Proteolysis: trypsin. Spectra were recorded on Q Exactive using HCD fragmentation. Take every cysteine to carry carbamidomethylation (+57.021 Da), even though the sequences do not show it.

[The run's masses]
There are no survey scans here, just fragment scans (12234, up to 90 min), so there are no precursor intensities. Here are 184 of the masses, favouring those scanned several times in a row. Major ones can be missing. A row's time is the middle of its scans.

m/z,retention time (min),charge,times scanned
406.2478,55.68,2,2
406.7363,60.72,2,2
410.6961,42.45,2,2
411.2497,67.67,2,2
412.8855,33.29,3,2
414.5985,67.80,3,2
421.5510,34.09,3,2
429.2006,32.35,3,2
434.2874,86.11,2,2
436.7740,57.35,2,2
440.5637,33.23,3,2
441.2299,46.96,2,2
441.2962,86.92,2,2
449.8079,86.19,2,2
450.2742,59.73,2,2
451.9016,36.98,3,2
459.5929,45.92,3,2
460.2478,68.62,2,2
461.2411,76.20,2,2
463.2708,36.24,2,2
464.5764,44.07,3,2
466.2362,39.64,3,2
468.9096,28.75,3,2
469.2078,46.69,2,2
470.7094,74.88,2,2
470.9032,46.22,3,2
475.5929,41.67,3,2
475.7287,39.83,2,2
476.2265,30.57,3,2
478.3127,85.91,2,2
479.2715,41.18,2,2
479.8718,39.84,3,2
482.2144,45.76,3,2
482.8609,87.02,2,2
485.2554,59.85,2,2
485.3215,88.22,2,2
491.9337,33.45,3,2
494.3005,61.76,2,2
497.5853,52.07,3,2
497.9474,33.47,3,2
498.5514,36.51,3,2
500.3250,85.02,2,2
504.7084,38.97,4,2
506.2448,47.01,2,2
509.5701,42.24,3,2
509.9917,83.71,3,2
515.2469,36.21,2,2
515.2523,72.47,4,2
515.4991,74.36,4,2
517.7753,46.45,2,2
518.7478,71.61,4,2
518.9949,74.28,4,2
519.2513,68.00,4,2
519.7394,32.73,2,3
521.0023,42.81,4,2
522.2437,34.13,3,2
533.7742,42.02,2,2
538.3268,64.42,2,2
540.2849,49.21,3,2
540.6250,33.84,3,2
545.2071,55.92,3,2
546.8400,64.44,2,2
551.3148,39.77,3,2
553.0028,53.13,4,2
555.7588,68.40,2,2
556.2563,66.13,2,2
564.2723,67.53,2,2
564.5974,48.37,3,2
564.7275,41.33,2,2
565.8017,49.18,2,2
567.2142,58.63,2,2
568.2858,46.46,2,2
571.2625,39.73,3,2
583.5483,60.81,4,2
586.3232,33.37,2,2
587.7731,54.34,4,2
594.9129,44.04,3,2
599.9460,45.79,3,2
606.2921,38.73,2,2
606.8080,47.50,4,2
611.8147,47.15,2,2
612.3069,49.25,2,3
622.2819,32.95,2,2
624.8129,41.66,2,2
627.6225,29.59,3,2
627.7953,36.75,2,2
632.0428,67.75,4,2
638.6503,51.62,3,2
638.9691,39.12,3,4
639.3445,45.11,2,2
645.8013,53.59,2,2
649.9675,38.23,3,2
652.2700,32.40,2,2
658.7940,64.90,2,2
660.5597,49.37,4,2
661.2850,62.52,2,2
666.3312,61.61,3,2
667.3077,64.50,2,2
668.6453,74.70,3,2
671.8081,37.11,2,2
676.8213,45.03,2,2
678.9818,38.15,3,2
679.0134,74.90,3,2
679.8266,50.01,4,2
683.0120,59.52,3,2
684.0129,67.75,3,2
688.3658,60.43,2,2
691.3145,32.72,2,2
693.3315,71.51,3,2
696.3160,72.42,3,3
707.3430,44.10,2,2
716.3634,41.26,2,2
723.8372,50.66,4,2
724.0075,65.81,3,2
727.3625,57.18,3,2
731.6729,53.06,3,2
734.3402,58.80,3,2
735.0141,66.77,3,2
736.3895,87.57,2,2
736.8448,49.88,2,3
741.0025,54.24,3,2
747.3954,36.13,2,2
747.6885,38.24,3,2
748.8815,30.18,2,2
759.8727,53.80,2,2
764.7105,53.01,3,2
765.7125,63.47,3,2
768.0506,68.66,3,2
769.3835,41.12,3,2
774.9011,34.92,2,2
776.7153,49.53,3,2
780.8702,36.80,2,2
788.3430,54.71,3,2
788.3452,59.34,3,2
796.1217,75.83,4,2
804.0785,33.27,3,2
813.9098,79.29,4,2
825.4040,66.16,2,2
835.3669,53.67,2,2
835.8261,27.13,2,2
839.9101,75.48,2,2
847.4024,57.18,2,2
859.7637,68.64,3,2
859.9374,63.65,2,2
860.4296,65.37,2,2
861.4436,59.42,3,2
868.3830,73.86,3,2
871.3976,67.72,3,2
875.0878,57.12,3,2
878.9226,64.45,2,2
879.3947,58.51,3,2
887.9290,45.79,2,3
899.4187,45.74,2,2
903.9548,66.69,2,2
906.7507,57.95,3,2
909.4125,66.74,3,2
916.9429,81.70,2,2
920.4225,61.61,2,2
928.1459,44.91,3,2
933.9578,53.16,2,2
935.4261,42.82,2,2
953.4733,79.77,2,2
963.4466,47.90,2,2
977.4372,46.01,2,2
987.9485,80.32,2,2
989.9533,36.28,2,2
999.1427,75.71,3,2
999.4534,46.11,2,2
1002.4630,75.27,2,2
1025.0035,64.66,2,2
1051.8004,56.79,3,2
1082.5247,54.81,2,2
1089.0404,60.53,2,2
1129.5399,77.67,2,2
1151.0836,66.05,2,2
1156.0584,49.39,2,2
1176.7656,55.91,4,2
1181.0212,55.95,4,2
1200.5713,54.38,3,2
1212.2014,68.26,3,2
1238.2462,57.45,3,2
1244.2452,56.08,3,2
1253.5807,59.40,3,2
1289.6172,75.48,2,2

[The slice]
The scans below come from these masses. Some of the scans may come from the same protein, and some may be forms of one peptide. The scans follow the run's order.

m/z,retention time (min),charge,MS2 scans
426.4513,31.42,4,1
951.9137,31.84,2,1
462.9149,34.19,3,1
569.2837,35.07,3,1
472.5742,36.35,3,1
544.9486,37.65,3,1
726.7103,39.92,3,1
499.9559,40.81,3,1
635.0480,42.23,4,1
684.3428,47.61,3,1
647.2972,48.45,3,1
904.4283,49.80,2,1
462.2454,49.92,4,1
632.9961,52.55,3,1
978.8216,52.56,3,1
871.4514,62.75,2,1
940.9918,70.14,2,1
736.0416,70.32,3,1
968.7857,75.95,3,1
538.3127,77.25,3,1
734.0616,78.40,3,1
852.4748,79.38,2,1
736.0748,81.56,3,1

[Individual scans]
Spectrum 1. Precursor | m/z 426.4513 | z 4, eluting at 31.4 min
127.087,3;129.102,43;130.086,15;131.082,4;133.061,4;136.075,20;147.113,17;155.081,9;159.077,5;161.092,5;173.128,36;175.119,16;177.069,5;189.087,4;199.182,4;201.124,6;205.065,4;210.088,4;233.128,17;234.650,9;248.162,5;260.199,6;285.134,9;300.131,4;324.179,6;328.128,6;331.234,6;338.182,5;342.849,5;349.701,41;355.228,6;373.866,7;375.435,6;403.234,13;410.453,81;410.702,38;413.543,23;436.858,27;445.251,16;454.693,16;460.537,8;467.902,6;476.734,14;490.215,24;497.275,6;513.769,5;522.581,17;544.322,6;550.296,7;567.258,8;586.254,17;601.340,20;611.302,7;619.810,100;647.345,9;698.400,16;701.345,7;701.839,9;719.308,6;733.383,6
Assignments:
147.11  y1 +K
260.20  y2 +L
331.23  y3 +A
234.65  y4++ +H
513.77  y9++
342.85  y9+++
619.81  y11++ +PD
413.54  y11+++
701.35  y12++ +Y
467.90  y12+++
205.07  b2 +M[+15.9949]G
129.10  y1-H2O
130.09  y1-NH3
611.30  y11-NH3++
177.07  a2
410.45  prec-CH4SO++++
136.08  Imm-Y
410.70  prec-CH4SO++++ M+1
Candidate sequences:
* M[+15.9949]GPYPDRDSAEHALK | 90%

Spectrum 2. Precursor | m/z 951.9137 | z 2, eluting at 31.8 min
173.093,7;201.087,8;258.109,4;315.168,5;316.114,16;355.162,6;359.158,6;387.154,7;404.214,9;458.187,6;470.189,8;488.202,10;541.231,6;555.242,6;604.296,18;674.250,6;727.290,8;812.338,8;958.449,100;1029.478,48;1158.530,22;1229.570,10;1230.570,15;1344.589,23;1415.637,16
Assignments:
404.21  y4
604.30  y6 +AE
958.45  y10
1029.48  y11 +A
1158.53  y12 +E
1229.57  y13 +A
1344.59  y14 +D
1415.64  y15 +A
201.09  b2 +AE
316.11  b3 +D
488.20  b5 +TA
315.17  y3-H2O
470.19  b5-H2O
541.23  b6-H2O
727.29  b8-H2O
173.09  a2
258.11  internal-AAD
355.16  internal-PAAD
359.16  internal-DTAA
387.15  internal-ADAE
555.24  internal-PAADAE
1230.57  y13 M+1
Candidate sequences:
* AEDTAADAEAPAADAEAADK | 99%

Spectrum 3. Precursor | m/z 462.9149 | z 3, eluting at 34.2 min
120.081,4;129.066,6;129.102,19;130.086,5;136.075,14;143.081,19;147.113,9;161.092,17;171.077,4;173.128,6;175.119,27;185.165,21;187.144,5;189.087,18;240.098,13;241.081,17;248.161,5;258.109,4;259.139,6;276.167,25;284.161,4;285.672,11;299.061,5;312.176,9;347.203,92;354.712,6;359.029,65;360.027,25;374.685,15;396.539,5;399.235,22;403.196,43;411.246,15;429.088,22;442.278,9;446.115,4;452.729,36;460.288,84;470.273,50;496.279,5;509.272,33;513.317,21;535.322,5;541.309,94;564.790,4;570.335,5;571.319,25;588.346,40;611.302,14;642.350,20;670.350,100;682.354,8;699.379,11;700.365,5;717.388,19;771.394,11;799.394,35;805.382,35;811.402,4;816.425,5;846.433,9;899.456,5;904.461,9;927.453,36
Assignments:
175.12  y1 +R
276.17  y2 +T
347.20  y3 +A
460.29  y4 +L
588.35  y5 +Q
717.39  y6 +E
846.43  y7 +E
399.24  b3 +RLE
470.27  b4 +A
541.31  b5 +A
670.35  b6 +E
799.39  b7 +E
927.45  b8 +Q
259.14  y2-NH3
442.28  y4-H2O
570.34  y5-H2O
571.32  y5-NH3
285.67  y5-H2O++
699.38  y6-H2O
700.37  y6-NH3
899.46  y8-H2O
513.32  a5
771.39  a7
143.08  internal-AA
240.10  internal-EQ-H2O
258.11  internal-EQ
Candidate sequences:
* RLEAAEEQLATR | 99%

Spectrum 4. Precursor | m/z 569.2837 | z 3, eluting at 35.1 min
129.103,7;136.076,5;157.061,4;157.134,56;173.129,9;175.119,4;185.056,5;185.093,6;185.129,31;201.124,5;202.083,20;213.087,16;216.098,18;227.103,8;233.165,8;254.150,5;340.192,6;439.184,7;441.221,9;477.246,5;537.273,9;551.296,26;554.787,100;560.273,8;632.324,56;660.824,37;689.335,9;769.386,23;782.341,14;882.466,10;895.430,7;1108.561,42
Assignments:
632.32  y6
769.39  y7 +H
882.47  y8 +I
1108.56  y10 +PE
554.79  y10++
660.82  y12++ +PD
185.13  b2 +AL
129.10  y1-H2O
254.15  b3-H2O
157.13  a2
173.13  internal-LS-CO
185.09  internal-PD-CO
201.12  internal-LS
202.08  internal-SN
213.09  internal-PD
227.10  internal-PE
439.18  internal-PDPE
477.25  internal-PEIH
Candidate sequences:
* ALSNPDPEIHPETASK | 90%

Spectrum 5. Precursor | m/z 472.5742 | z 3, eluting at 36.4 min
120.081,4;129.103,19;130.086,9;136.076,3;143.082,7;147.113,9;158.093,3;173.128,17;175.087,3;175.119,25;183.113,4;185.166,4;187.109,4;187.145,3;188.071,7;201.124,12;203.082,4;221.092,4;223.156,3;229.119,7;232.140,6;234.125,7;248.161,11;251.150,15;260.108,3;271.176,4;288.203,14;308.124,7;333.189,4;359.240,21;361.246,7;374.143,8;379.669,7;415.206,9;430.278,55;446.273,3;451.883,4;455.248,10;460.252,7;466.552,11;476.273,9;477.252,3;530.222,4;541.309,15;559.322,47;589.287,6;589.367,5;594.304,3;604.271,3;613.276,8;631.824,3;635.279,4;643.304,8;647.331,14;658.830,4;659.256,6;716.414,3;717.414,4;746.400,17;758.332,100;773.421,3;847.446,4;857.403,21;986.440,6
Assignments:
175.12  y1 +R
288.20  y2 +I
359.24  y3 +A
430.28  y4 +A
559.32  y5 +E
773.42  y7 +DV
594.30  y10++ +REE
658.83  y11++ +E
229.12  b2 +VE
643.30  b5 +REE
758.33  b6 +D
379.67  b6++
857.40  b7 +V
986.44  b8 +E
158.09  y1-NH3
271.18  y2-NH3
541.31  y5-H2O
201.12  a2
143.08  internal-AA
530.22  internal-REED
Candidate sequences:
* VEREEDVEAAIR | 99%

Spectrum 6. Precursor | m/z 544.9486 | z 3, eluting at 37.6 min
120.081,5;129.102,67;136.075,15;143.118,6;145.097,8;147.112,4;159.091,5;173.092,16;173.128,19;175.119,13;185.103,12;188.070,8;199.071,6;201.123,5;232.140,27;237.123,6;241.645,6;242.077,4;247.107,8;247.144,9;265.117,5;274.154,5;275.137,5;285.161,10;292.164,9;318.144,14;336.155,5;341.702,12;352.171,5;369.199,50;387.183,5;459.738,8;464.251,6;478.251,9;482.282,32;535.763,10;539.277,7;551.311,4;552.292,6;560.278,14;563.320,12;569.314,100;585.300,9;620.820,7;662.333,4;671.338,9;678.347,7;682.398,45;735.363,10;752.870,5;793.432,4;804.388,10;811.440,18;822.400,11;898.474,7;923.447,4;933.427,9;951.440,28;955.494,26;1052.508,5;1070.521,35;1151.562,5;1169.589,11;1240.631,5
Assignments:
175.12  y1 +R
232.14  y2 +G
369.20  y3 +H
185.10  y3++
482.28  y4 +L
241.65  y4++
569.31  y5 +S
285.16  y5++
682.40  y6 +L
341.70  y6++
811.44  y7 +E
898.47  y8 +S
955.49  y9 +G
478.25  y9++
1070.52  y10 +D
535.76  y10++
1169.59  y11 +V
585.30  y11++
1240.63  y12 +A
620.82  y12++
671.34  y13++ +T
752.87  y14++ +Y
292.16  b2 +KY
464.25  b4 +TA
563.32  b5 +V
678.35  b6 +D
735.36  b7 +G
822.40  b8 +S
951.44  b9 +E
1151.56  b11 +LS
352.17  y3-NH3
552.29  y5-NH3
793.43  y7-H2O
1052.51  y10-H2O
662.33  y13-H2O++
274.15  b2-H2O
275.14  b2-NH3
804.39  b8-H2O
933.43  b9-H2O
923.45  a9
539.28  prec-NH3+++
145.10  internal-TA-CO
173.09  internal-TA
173.13  internal-LS-CO
201.12  internal-LS
237.12  internal-YT-CO
247.11  internal-YT-H2O
265.12  internal-YT
318.14  internal-YTA-H2O
336.16  internal-YTA
136.08  Imm-Y
Candidate sequences:
* KYTAVDGSELSLHGR | 99%

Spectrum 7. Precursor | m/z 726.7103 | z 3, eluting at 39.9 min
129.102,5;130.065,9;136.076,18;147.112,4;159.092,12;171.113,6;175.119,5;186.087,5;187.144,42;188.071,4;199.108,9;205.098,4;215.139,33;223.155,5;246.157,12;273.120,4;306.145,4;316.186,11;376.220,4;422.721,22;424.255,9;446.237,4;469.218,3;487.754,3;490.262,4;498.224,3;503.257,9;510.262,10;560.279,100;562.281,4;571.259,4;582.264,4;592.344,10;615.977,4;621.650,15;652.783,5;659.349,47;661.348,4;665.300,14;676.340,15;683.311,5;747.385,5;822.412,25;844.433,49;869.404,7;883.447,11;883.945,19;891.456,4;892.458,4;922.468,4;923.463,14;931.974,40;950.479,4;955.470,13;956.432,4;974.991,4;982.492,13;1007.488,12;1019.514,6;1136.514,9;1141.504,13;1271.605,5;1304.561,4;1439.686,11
Assignments:
147.11  y1 +K
376.22  y3 +TQ
490.26  y4 +N
676.34  y5 +W
747.39  y6 +A
844.43  y7 +P
422.72  y7++
1271.61  y11
1439.69  y13 +PA
883.45  y16++ +PTK
931.97  y17++ +P
621.65  y17+++
982.49  y18++ +T
215.14  b2 +TI
316.19  b3 +T
129.10  y1-H2O
955.47  y8-NH3
923.46  y17-NH3++
187.14  a2
171.11  internal-TP-CO
199.11  internal-TP
424.26  internal-PPTK
469.22  internal-PAWN
592.34  internal-PPTKPA
159.09  Imm-W
883.95  y16++ M+1
Candidate sequences:
* TITPPTKPAPSDQPAWNTQK | 99%

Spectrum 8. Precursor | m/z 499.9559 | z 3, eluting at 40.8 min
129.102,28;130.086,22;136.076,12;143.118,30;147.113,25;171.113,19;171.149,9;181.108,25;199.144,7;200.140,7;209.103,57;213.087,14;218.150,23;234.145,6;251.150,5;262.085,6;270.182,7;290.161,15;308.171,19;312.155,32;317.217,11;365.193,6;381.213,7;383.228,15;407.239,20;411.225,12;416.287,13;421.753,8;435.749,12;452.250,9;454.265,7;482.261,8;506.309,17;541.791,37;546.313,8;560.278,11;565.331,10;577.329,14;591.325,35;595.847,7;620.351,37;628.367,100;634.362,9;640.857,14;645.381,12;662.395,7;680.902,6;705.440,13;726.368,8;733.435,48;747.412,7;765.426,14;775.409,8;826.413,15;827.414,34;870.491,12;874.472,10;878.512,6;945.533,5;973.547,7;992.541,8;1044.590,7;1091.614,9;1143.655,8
Assignments:
147.11  y1 +K
218.15  y2 +A
317.22  y3 +V
416.29  y4 +V
628.37  y6 +PD
765.43  y7 +H
878.51  y8 +L
1091.61  y10 +VN
546.31  y10++
595.85  y11++ +V
645.38  y12++ +V
680.90  y13++ +A
209.10  b2 +HA
308.17  b3 +V
407.24  b4 +V
506.31  b5 +V
620.35  b6 +N
733.44  b7 +L
870.49  b8 +H
435.75  b8++
541.79  b10++ +PD
591.33  b11++ +V
640.86  b12++ +V
129.10  y1-H2O
130.09  y1-NH3
200.14  y2-H2O
747.41  y7-H2O
290.16  b3-H2O
181.11  a2
705.44  a7
171.15  internal-VV-CO
199.14  internal-VV
213.09  internal-PD
251.15  internal-LH
270.18  internal-AVV
312.16  internal-PDV
365.19  internal-NLH
411.23  internal-PDVV
482.26  internal-PDVVA
Candidate sequences:
* HAVVVNLHPDVVAK | 99%
Likely co-fragmented peptide: AVTCIAFSK (2+), giving b2 171.11, y2 234.15, y3 381.21, y4 452.25, y5 565.33, y7 826.41

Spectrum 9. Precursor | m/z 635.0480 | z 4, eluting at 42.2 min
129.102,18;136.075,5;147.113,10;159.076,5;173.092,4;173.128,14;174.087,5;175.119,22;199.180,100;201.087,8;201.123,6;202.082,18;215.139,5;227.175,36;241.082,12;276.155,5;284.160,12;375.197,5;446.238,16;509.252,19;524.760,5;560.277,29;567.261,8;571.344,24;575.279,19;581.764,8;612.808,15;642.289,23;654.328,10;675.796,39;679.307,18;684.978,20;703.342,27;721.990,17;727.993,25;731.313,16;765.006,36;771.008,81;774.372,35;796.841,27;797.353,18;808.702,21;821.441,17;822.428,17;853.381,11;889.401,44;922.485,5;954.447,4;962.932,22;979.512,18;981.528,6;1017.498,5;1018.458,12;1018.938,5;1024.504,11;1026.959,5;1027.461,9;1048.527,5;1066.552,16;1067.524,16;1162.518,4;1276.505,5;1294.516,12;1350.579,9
Assignments:
175.12  y1 +R
375.20  y3 +AE
446.24  y4 +A
575.28  y5 +E
703.34  y6 +Q
774.37  y7 +A
889.40  y8 +D
1017.50  y9 +K
509.25  y9++
962.93  y17++
642.29  y17+++
1026.96  y18++ +Q
684.98  y18+++
727.99  y19+++ +E
771.01  y20+++ +E
808.70  y21+++ +L
227.18  b2 +LL
1018.46  y18-NH3++
199.18  a2
173.09  internal-EA-CO
201.09  internal-EA
1027.46  y18++ M+1
Candidate sequences:
* LLEEQGSSREEFDKDAQEAAER | 99%

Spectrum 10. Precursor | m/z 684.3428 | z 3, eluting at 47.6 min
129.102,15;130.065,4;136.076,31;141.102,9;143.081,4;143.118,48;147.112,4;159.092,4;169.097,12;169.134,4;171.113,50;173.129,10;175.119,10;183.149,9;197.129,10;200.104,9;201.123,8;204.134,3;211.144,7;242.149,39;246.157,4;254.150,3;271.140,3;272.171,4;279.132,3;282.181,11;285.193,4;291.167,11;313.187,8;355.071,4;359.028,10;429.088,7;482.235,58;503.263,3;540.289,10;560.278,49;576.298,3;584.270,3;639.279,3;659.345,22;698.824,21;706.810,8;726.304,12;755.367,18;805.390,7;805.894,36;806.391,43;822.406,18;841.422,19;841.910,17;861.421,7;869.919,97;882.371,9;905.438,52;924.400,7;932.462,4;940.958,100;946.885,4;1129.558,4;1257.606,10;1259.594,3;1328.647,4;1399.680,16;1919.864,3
Assignments:
175.12  y1 +R
482.24  y4 +YGS
726.30  y6 +ED
584.27  y10++
698.82  y12++ +TQ
755.37  y13++ +I
805.89  y14++ +T
869.92  y16++ +GA
905.44  y17++ +A
940.96  y18++ +A
171.11  b2 +AV
242.15  b3 +A
313.19  b4 +A
143.12  a2
285.19  a4
143.08  internal-AA
200.10  internal-AAG
271.14  internal-AAGA
136.08  Imm-Y
806.39  y14++ M+1
Candidate sequences:
* AVAAGATITQGLRDEDYGSR | 99%

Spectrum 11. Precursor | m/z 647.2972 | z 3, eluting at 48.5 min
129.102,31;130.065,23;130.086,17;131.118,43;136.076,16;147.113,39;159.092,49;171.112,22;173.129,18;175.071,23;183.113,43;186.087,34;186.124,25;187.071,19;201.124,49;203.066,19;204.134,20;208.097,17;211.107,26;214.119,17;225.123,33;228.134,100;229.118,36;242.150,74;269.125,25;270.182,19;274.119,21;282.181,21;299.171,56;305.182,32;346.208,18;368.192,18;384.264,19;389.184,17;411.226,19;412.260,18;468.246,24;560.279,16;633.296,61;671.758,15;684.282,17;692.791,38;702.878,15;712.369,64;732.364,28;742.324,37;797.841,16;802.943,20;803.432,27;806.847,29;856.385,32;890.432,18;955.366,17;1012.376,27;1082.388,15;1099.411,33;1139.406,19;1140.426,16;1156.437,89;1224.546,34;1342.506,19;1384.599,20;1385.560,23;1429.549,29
Assignments:
147.11  y1 +K
204.13  y2 +G
305.18  y3 +T
468.25  y4 +Y
712.37  y6 +PF
1224.55  y10
692.79  y11++ +C
742.32  y12++ +V
806.85  y13++ +E
856.39  y14++ +V
228.13  b2 +IN
129.10  y1-H2O
130.09  y1-NH3
186.12  y2-H2O
684.28  y11-NH3++
797.84  y13-H2O++
211.11  b2-NH3
136.08  Imm-Y
Candidate sequences:
* INVEVCSQCHPFYTGK with an M+1 precursor | 95%
* IN[+0.9840]VEVCSQCHPFYTGK | 5%

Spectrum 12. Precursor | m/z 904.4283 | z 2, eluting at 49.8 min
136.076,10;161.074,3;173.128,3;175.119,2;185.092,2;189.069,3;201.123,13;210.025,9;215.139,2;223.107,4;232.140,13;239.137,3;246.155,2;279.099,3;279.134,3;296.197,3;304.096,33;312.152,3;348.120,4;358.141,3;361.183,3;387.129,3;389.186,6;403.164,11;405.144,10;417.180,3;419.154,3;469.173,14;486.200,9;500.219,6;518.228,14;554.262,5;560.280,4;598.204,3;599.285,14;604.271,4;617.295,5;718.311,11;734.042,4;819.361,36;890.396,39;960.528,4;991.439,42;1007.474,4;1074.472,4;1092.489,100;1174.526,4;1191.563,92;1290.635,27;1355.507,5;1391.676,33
Assignments:
175.12  y1 +R
232.14  y2 +G
361.18  y3 +E
604.27  y5 +NE
718.31  y6 +N
819.36  y7 +T
890.40  y8 +A
991.44  y9 +T
1092.49  y10 +T
1191.56  y11 +V
1290.64  y12 +V
1391.68  y13 +T
189.07  b2 +GM
304.10  b3 +D
417.18  b4 +I
518.23  b5 +T
617.30  b6 +V
1074.47  y10-H2O
1174.53  y11-NH3
500.22  b5-H2O
599.29  b6-H2O
161.07  a2
389.19  a4
173.13  internal-TV-CO
201.12  internal-TV
215.14  internal-IT
Candidate sequences:
* GMDITVVTTATNNEEGR | 99%

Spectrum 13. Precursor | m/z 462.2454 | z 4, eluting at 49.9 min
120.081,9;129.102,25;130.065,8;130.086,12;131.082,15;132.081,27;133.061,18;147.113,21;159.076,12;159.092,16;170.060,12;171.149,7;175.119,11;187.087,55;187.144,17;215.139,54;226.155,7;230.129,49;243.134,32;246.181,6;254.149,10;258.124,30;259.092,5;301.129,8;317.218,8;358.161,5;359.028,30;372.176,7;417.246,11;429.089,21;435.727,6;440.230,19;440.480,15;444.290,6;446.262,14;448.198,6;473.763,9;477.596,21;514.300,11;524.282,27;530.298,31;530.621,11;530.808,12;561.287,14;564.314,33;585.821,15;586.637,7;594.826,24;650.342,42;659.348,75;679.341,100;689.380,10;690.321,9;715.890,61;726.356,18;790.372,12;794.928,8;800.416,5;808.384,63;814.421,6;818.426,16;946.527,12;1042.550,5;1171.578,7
Assignments:
147.11  y1 +K
246.18  y2 +V
317.22  y3 +A
446.26  y4 +E
561.29  y5 +D
689.38  y6 +K
818.43  y7 +E
946.53  y8 +K
473.76  y8++
594.83  y10++ +EL
659.35  y11++ +E
715.89  y12++ +I
477.60  y12+++
794.93  y14++ +GT
258.12  b2 +AW
129.10  y1-H2O
130.09  y1-NH3
800.42  y7-H2O
585.82  y10-H2O++
650.34  y11-H2O++
230.13  a2
372.18  internal-IEE
159.09  Imm-W
Candidate sequences:
* AWGTIEELKEKDEAVK | 99%
Likely co-fragmented peptide: IEDFLER (2+), giving y1 175.12, b2 243.13, b3 358.16, y3 417.25, y4 564.31, y5 679.34, y6 808.38

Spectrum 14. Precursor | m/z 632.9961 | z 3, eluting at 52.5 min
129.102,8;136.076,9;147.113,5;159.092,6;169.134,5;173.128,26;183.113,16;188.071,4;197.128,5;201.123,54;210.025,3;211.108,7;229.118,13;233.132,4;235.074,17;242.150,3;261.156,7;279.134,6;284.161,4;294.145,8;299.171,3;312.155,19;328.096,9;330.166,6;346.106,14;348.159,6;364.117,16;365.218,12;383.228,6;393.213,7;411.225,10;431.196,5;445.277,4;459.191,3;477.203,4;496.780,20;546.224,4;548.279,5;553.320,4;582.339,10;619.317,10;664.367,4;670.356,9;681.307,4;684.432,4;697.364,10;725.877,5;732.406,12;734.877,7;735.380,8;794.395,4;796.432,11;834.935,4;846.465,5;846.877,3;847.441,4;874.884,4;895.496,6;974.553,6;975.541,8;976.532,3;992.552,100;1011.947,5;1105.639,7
Assignments:
147.11  y1 +K
261.16  y2 +N
445.28  y4 +AI
582.34  y5 +H
697.36  y6 +D
796.43  y7 +V
895.50  y8 +V
992.55  y9 +P
496.78  y9++
1105.64  y10 +I
553.32  y10++
670.36  y12++ +SM[+15.9949]
734.88  y13++ +E
834.94  y15++ +TV
229.12  b2 +EV
330.17  b3 +T
129.10  y1-H2O
725.88  y13-H2O++
211.11  b2-H2O
312.16  b3-H2O
411.23  b4-H2O
201.12  a2
169.13  internal-PV-CO
197.13  internal-PV
235.07  internal-SM[+15.9949]
299.17  internal-AIN
346.11  internal-ESM[+15.9949]-H2O
348.16  internal-SM[+15.9949]I
364.12  internal-ESM[+15.9949]
477.20  internal-ESM[+15.9949]I
548.28  internal-PVVDH
619.32  internal-PVVDHA
735.38  y13++ M+1
Candidate sequences:
* EVTVESM[+15.9949]IPVVDHAINK | 99%

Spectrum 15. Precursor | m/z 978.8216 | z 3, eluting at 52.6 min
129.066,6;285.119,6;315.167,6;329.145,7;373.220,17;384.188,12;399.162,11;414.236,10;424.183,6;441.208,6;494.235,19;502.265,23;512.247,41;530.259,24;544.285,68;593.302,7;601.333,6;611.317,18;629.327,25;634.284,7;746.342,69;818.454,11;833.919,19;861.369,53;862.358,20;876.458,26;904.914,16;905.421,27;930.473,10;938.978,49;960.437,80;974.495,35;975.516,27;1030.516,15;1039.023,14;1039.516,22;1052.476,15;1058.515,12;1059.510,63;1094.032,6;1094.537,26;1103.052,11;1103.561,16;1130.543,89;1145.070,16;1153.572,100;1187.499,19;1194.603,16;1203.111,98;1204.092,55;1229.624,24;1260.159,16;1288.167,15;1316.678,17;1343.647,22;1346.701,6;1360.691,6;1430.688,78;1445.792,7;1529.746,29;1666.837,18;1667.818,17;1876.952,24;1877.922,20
Assignments:
373.22  y3 +PTR
544.29  y5 +GN
746.34  y7 +SD
861.37  y8 +D
960.44  y9 +V
1059.51  y10 +V
1130.54  y11 +A
1229.62  y12 +V
1343.65  y13 +N
1430.69  y14 +S
1529.75  y15 +V
1666.84  y16 +H
833.92  y16++
1876.95  y18 +PI
938.98  y18++
974.50  y19++ +A
1039.02  y20++ +E
1103.05  y21++ +Q
1153.57  y22++ +T
1203.11  y23++ +V
1288.17  y25++ +GI
1316.68  y26++ +G
129.07  b2 +GA
530.26  b7
629.33  b8 +V
1058.52  b12
930.47  y18-NH3++
1030.52  y20-NH3++
1094.03  y21-H2O++
1094.54  y21-NH3++
1145.07  y22-NH3++
1194.60  y23-NH3++
285.12  b4-H2O
399.16  b6-H2O
512.25  b7-H2O
611.32  b8-H2O
502.27  a7
601.33  a8
315.17  internal-SGGI
329.15  internal-QEA
1039.52  y20++ M+1
1103.56  y21++ M+1
Candidate sequences:
* GASSGGIVTQEAPIHVSNVAVVDSDGNPTR | 99%

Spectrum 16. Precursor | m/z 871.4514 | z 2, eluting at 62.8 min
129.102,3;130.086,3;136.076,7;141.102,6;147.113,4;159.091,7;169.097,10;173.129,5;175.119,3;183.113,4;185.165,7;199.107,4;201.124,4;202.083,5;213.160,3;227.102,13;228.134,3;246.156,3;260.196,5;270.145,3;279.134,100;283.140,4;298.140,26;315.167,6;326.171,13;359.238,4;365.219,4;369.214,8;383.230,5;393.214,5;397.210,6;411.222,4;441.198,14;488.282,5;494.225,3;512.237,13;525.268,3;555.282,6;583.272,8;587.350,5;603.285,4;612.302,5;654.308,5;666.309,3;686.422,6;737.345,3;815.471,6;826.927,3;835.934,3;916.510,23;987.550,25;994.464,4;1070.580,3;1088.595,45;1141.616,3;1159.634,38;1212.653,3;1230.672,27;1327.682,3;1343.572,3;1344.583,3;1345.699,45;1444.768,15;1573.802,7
Assignments:
175.12  y1 +R
246.16  y2 +A
359.24  y3 +L
488.28  y4 +E
587.35  y5 +V
686.42  y6 +V
815.47  y7 +E
916.51  y8 +T
987.55  y9 +A
1088.60  y10 +T
1159.63  y11 +A
1230.67  y12 +A
1345.70  y13 +D
1444.77  y14 +V
1573.80  y15 +E
835.93  y16++ +P
169.10  b2 +AP
298.14  b3 +E
397.21  b4 +V
512.24  b5 +D
583.27  b6 +A
654.31  b7 +A
1070.58  y10-H2O
1141.62  y11-H2O
1212.65  y12-H2O
1327.68  y13-H2O
826.93  y16-H2O++
494.23  b5-H2O
737.35  b8-H2O
141.10  a2
270.15  a3
369.21  a4
555.28  a6
199.11  internal-PE-CO
227.10  internal-PE
315.17  internal-AATA
326.17  internal-PEV
441.20  internal-PEVD
Candidate sequences:
* APEVDAATATEVVELAR | 99%

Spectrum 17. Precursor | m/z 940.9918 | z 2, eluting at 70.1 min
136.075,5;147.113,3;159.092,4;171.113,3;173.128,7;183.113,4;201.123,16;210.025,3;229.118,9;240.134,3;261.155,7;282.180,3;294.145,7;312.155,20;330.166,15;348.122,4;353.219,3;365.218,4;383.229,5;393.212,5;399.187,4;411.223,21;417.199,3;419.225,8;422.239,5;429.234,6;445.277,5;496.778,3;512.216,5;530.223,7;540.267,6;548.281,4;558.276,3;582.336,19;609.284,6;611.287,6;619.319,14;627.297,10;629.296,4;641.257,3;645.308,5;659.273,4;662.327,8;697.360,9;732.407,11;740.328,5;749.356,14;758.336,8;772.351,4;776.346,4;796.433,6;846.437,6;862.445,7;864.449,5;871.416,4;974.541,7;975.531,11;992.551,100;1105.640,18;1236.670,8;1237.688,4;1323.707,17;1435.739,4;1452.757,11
Relative to scan 14, the neutral mass is about 16.00 Da lighter. The peaks in common include that scan's y2, y4, y5, y6, y7, y9, y9++ and y10.
Assignments:
147.11  y1 +K
261.16  y2 +N
445.28  y4 +AI
582.34  y5 +H
697.36  y6 +D
796.43  y7 +V
992.55  y9 +PV
496.78  y9++
1105.64  y10 +I
1236.67  y11 +M
1323.71  y12 +S
1452.76  y13 +E
229.12  b2 +EV
330.17  b3 +T
429.23  b4 +V
558.28  b5 +E
645.31  b6 +S
776.35  b7 +M
974.54  y9-H2O
975.53  y9-NH3
312.16  b3-H2O
411.22  b4-H2O
540.27  b5-H2O
627.30  b6-H2O
758.34  b7-H2O
871.42  b8-H2O
201.12  a2
348.12  internal-ESM
417.20  internal-TVES
548.28  internal-PVVDH
619.32  internal-PVVDHA
Candidate sequences:
* EVTVESMIPVVDHAINK | 99%

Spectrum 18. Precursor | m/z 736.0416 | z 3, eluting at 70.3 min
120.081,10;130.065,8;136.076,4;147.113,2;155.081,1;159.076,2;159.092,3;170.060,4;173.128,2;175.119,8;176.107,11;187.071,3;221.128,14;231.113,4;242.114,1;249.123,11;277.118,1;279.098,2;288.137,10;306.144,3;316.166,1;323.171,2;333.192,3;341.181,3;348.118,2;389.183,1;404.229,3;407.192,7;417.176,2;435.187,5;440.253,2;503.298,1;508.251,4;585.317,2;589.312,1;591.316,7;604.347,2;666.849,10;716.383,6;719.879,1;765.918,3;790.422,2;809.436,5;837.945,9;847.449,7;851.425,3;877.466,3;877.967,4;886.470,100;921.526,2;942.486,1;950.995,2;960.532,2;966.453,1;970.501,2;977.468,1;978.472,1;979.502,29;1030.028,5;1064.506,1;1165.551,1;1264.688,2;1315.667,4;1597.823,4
Assignments:
175.12  y1 +R
508.25  y4 +AFD
851.43  y7 +TIE
966.45  y8 +D
666.85  y11++ +PLR
716.38  y12++ +V
765.92  y13++ +V
809.44  y14++ +S
837.95  y15++ +G
886.47  y16++ +P
951.00  y17++ +E
979.50  y18++ +G
1030.03  y19++ +T
249.12  b2 +FT
306.14  b3 +G
435.19  b4 +E
1315.67  y11-NH3
877.47  y16-H2O++
942.49  y17-NH3++
970.50  y18-H2O++
231.11  b2-H2O
288.14  b3-H2O
417.18  b4-H2O
221.13  a2
407.19  a4
155.08  internal-PG
159.08  internal-TG
187.07  internal-GE
242.11  internal-PGS
341.18  internal-PGSV
440.25  internal-PGSVV
120.08  Imm-F
877.97  y16-H2O++ M+1
Candidate sequences:
* FTGEPGSVVPLRDTIEAFDR | 99%

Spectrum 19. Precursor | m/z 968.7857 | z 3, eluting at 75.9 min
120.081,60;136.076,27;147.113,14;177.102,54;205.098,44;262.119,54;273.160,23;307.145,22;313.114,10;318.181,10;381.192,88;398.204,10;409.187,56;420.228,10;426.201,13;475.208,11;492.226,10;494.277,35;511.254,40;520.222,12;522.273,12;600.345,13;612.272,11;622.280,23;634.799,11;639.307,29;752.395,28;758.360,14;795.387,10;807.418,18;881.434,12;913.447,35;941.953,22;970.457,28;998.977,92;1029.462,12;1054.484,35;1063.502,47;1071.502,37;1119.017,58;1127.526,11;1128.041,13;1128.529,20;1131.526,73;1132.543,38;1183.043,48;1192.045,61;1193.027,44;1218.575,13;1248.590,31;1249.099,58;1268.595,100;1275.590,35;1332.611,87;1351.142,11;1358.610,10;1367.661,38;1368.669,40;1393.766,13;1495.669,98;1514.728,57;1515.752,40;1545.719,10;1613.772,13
Assignments:
147.11  y1 +K
511.25  y5
639.31  y6 +Q
752.40  y7 +I
881.43  y8 +E
1131.53  y10 +YS
1268.60  y11 +H
634.80  y11++
1367.66  y12 +V
1514.73  y13 +F
913.45  y16++ +PDV
941.95  y17++ +G
970.46  y18++ +G
998.98  y19++ +G
1063.50  y20++ +E
1127.53  y21++ +Q
1192.05  y22++ +E
1248.59  y23++ +I
205.10  b2 +GF
262.12  b3 +G
409.19  b4 +F
522.27  b5 +I
622.28  y6-NH3
1054.48  y20-H2O++
1119.02  y21-NH3++
1183.04  y22-H2O++
177.10  a2
381.19  a4
494.28  a5
318.18  internal-GFI
120.08  Imm-F
136.08  Imm-Y
1249.10  y23++ M+1
1368.67  y12 M+1
Candidate sequences:
* GFGFIEQEGGGPDVFVHYSEIQGSGYK | 99%

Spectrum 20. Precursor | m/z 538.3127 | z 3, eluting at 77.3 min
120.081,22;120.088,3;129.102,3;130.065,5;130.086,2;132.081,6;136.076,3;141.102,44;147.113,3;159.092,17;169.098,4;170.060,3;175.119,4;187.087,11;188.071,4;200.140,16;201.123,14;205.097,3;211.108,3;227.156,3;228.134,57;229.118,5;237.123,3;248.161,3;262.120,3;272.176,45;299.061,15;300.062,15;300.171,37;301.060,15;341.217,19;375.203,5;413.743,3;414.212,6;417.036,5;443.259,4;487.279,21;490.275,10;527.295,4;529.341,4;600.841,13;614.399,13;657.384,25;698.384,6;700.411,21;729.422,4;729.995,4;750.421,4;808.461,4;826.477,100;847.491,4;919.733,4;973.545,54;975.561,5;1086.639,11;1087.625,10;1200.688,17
Assignments:
147.11  y1 +K
248.16  y2 +T
614.40  y5 +RPL
729.42  y6 +D
826.48  y7 +P
413.74  y7++
973.55  y8 +F
487.28  y8++
1086.64  y9 +I
1200.69  y10 +N
600.84  y10++
657.38  y11++ +I
750.42  y12++ +W
300.17  b2 +IW
527.30  b4 +IN
129.10  y1-H2O
130.09  y1-NH3
808.46  y7-H2O
272.18  a2
200.14  internal-IN-CO
228.13  internal-IN
341.22  internal-INI
375.20  internal-NIF
414.21  internal-WIN
120.08  Imm-F
159.09  Imm-W
Candidate sequences:
* IWINIFPDRPLTK | 99%

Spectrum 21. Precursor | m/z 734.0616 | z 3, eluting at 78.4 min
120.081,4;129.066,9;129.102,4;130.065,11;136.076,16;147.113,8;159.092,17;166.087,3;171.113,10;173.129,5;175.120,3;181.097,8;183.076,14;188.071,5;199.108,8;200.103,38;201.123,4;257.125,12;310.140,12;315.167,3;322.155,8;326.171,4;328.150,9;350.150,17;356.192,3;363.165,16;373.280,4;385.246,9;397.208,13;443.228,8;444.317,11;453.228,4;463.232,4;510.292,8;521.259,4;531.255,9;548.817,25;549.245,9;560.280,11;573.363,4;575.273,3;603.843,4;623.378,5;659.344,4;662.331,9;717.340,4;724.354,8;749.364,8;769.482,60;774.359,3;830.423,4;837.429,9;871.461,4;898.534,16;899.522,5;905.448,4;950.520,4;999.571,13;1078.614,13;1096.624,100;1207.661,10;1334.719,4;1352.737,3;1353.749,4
Assignments:
147.11  y1 +K
373.28  y3 +LL
444.32  y4 +A
573.36  y5 +E
769.48  y7 +PV
385.25  y7++
898.53  y8 +E
999.57  y9 +T
1096.62  y10 +P
548.82  y10++
1352.74  y13 +GAQ
200.10  b2 +AQ
363.17  b3 +Y
549.25  b4 +W
662.33  b5 +L
749.36  b6 +S
905.45  b8 +VG
129.10  y1-H2O
1078.61  y10-H2O
1207.66  y11-NH3
603.84  y11-H2O++
1334.72  y13-H2O
183.08  b2-NH3
830.42  b7-H2O
129.07  internal-GA
171.11  internal-PT-CO
173.13  internal-LS-CO
181.10  internal-PT-H2O
199.11  internal-PT
201.12  internal-LS
257.13  internal-GAQ
310.14  internal-PTE-H2O
315.17  internal-SVGA
322.16  internal-YW-CO
326.17  internal-EPV
328.15  internal-PTE
350.15  internal-YW
356.19  internal-VGAQ
397.21  internal-PVEA
463.23  internal-YWL
510.29  internal-PVEAL
623.38  internal-PVEALL
136.08  Imm-Y
159.09  Imm-W
1353.75  y13 M+1
Candidate sequences:
* AQYWLSVGAQPTEPVEALLK | 99%

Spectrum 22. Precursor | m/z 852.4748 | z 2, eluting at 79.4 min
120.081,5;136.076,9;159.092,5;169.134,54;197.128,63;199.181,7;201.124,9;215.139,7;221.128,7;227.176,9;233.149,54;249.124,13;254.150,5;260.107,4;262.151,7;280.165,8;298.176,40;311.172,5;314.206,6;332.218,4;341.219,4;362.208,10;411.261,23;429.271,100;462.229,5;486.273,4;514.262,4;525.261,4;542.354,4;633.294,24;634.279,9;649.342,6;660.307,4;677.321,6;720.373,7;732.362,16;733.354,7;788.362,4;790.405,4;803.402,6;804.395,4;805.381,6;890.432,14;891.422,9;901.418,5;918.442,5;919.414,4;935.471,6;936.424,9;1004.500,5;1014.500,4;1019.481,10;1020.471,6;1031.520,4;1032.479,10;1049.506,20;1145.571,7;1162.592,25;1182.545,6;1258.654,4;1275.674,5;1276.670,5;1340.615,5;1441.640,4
Assignments:
233.15  y2 +TL
332.22  y3 +V
429.27  y4 +P
542.35  y5 +I
227.18  b2 +LI
486.27  b4 +MQ
649.34  b5 +Y
720.37  b6 +A
935.47  b8 +SQ
1049.51  b9 +N
1162.59  b10 +L
1275.67  b11 +I
215.14  y2-H2O
314.21  y3-H2O
411.26  y4-H2O
918.44  b8-NH3
1032.48  b9-NH3
1145.57  b10-NH3
1258.65  b11-NH3
199.18  a2
169.13  internal-PV-CO
197.13  internal-PV
201.12  internal-VT
260.11  internal-MQ
280.17  internal-PVT-H2O
298.18  internal-PVT
341.22  internal-NLI
136.08  Imm-Y
1276.67  b11 M+1
Candidate sequences:
* LIMQYASQNLIPVTL | 99%

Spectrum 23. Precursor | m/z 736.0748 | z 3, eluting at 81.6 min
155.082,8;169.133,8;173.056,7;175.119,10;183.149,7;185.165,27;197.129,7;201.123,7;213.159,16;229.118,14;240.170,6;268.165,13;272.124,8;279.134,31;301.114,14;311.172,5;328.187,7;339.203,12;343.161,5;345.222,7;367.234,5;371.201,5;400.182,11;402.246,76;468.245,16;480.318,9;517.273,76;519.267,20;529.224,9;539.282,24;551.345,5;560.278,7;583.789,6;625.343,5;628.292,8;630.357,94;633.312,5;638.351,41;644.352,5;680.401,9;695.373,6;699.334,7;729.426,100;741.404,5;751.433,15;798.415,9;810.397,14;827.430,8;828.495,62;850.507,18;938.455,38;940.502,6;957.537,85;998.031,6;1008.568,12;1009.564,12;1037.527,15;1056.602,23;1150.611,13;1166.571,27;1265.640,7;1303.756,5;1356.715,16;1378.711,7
Assignments:
175.12  y1 +R
345.22  y3 +GI
402.25  y4 +G
517.27  y5 +D
630.36  y6 +L
729.43  y7 +V
828.50  y8 +V
957.54  y9 +E
1056.60  y10 +V
1356.72  y13 +GDQ
213.16  b2 +VL
367.23  b4 +PG
480.32  b5 +I
680.40  b7 +AE
751.43  b8 +A
850.51  b9 +V
1150.61  b12 +GDQ
1378.71  b14 +VE
940.50  y9-NH3
185.17  a2
155.08  internal-PG
173.06  internal-GD
201.12  internal-VE-CO
229.12  internal-VE
268.17  internal-LPG
272.12  internal-AEA
301.11  internal-GDQ
328.19  internal-VEV
339.20  internal-PGIA
343.16  internal-DQV
400.18  internal-VGDQ
468.25  internal-PGIAE
539.28  internal-PGIAEA
Candidate sequences:
* VLPGIAEAVGDQVEVVLDGGIR | 99%

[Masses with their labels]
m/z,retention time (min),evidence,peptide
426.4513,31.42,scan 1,M[+15.9949]GPYPDRDSAEHALK
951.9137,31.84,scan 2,AEDTAADAEAPAADAEAADK
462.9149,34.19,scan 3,RLEAAEEQLATR
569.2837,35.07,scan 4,ALSNPDPEIHPETASK
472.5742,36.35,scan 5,VEREEDVEAAIR
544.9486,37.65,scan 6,KYTAVDGSELSLHGR
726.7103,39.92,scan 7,TITPPTKPAPSDQPAWNTQK
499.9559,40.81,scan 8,HAVVVNLHPDVVAK
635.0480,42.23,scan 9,LLEEQGSSREEFDKDAQEAAER
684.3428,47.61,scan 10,AVAAGATITQGLRDEDYGSR
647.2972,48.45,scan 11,INVEVCSQCHPFYTGK with an M+1 precursor
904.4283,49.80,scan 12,GMDITVVTTATNNEEGR
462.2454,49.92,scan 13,AWGTIEELKEKDEAVK
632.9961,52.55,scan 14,EVTVESM[+15.9949]IPVVDHAINK
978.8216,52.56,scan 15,GASSGGIVTQEAPIHVSNVAVVDSDGNPTR
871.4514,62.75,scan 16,APEVDAATATEVVELAR
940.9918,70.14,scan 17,EVTVESMIPVVDHAINK
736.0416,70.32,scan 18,FTGEPGSVVPLRDTIEAFDR
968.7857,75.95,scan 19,GFGFIEQEGGGPDVFVHYSEIQGSGYK
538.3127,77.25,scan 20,IWINIFPDRPLTK
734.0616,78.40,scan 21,AQYWLSVGAQPTEPVEALLK
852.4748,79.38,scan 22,LIMQYASQNLIPVTL
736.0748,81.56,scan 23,VLPGIAEAVGDQVEVVLDGGIR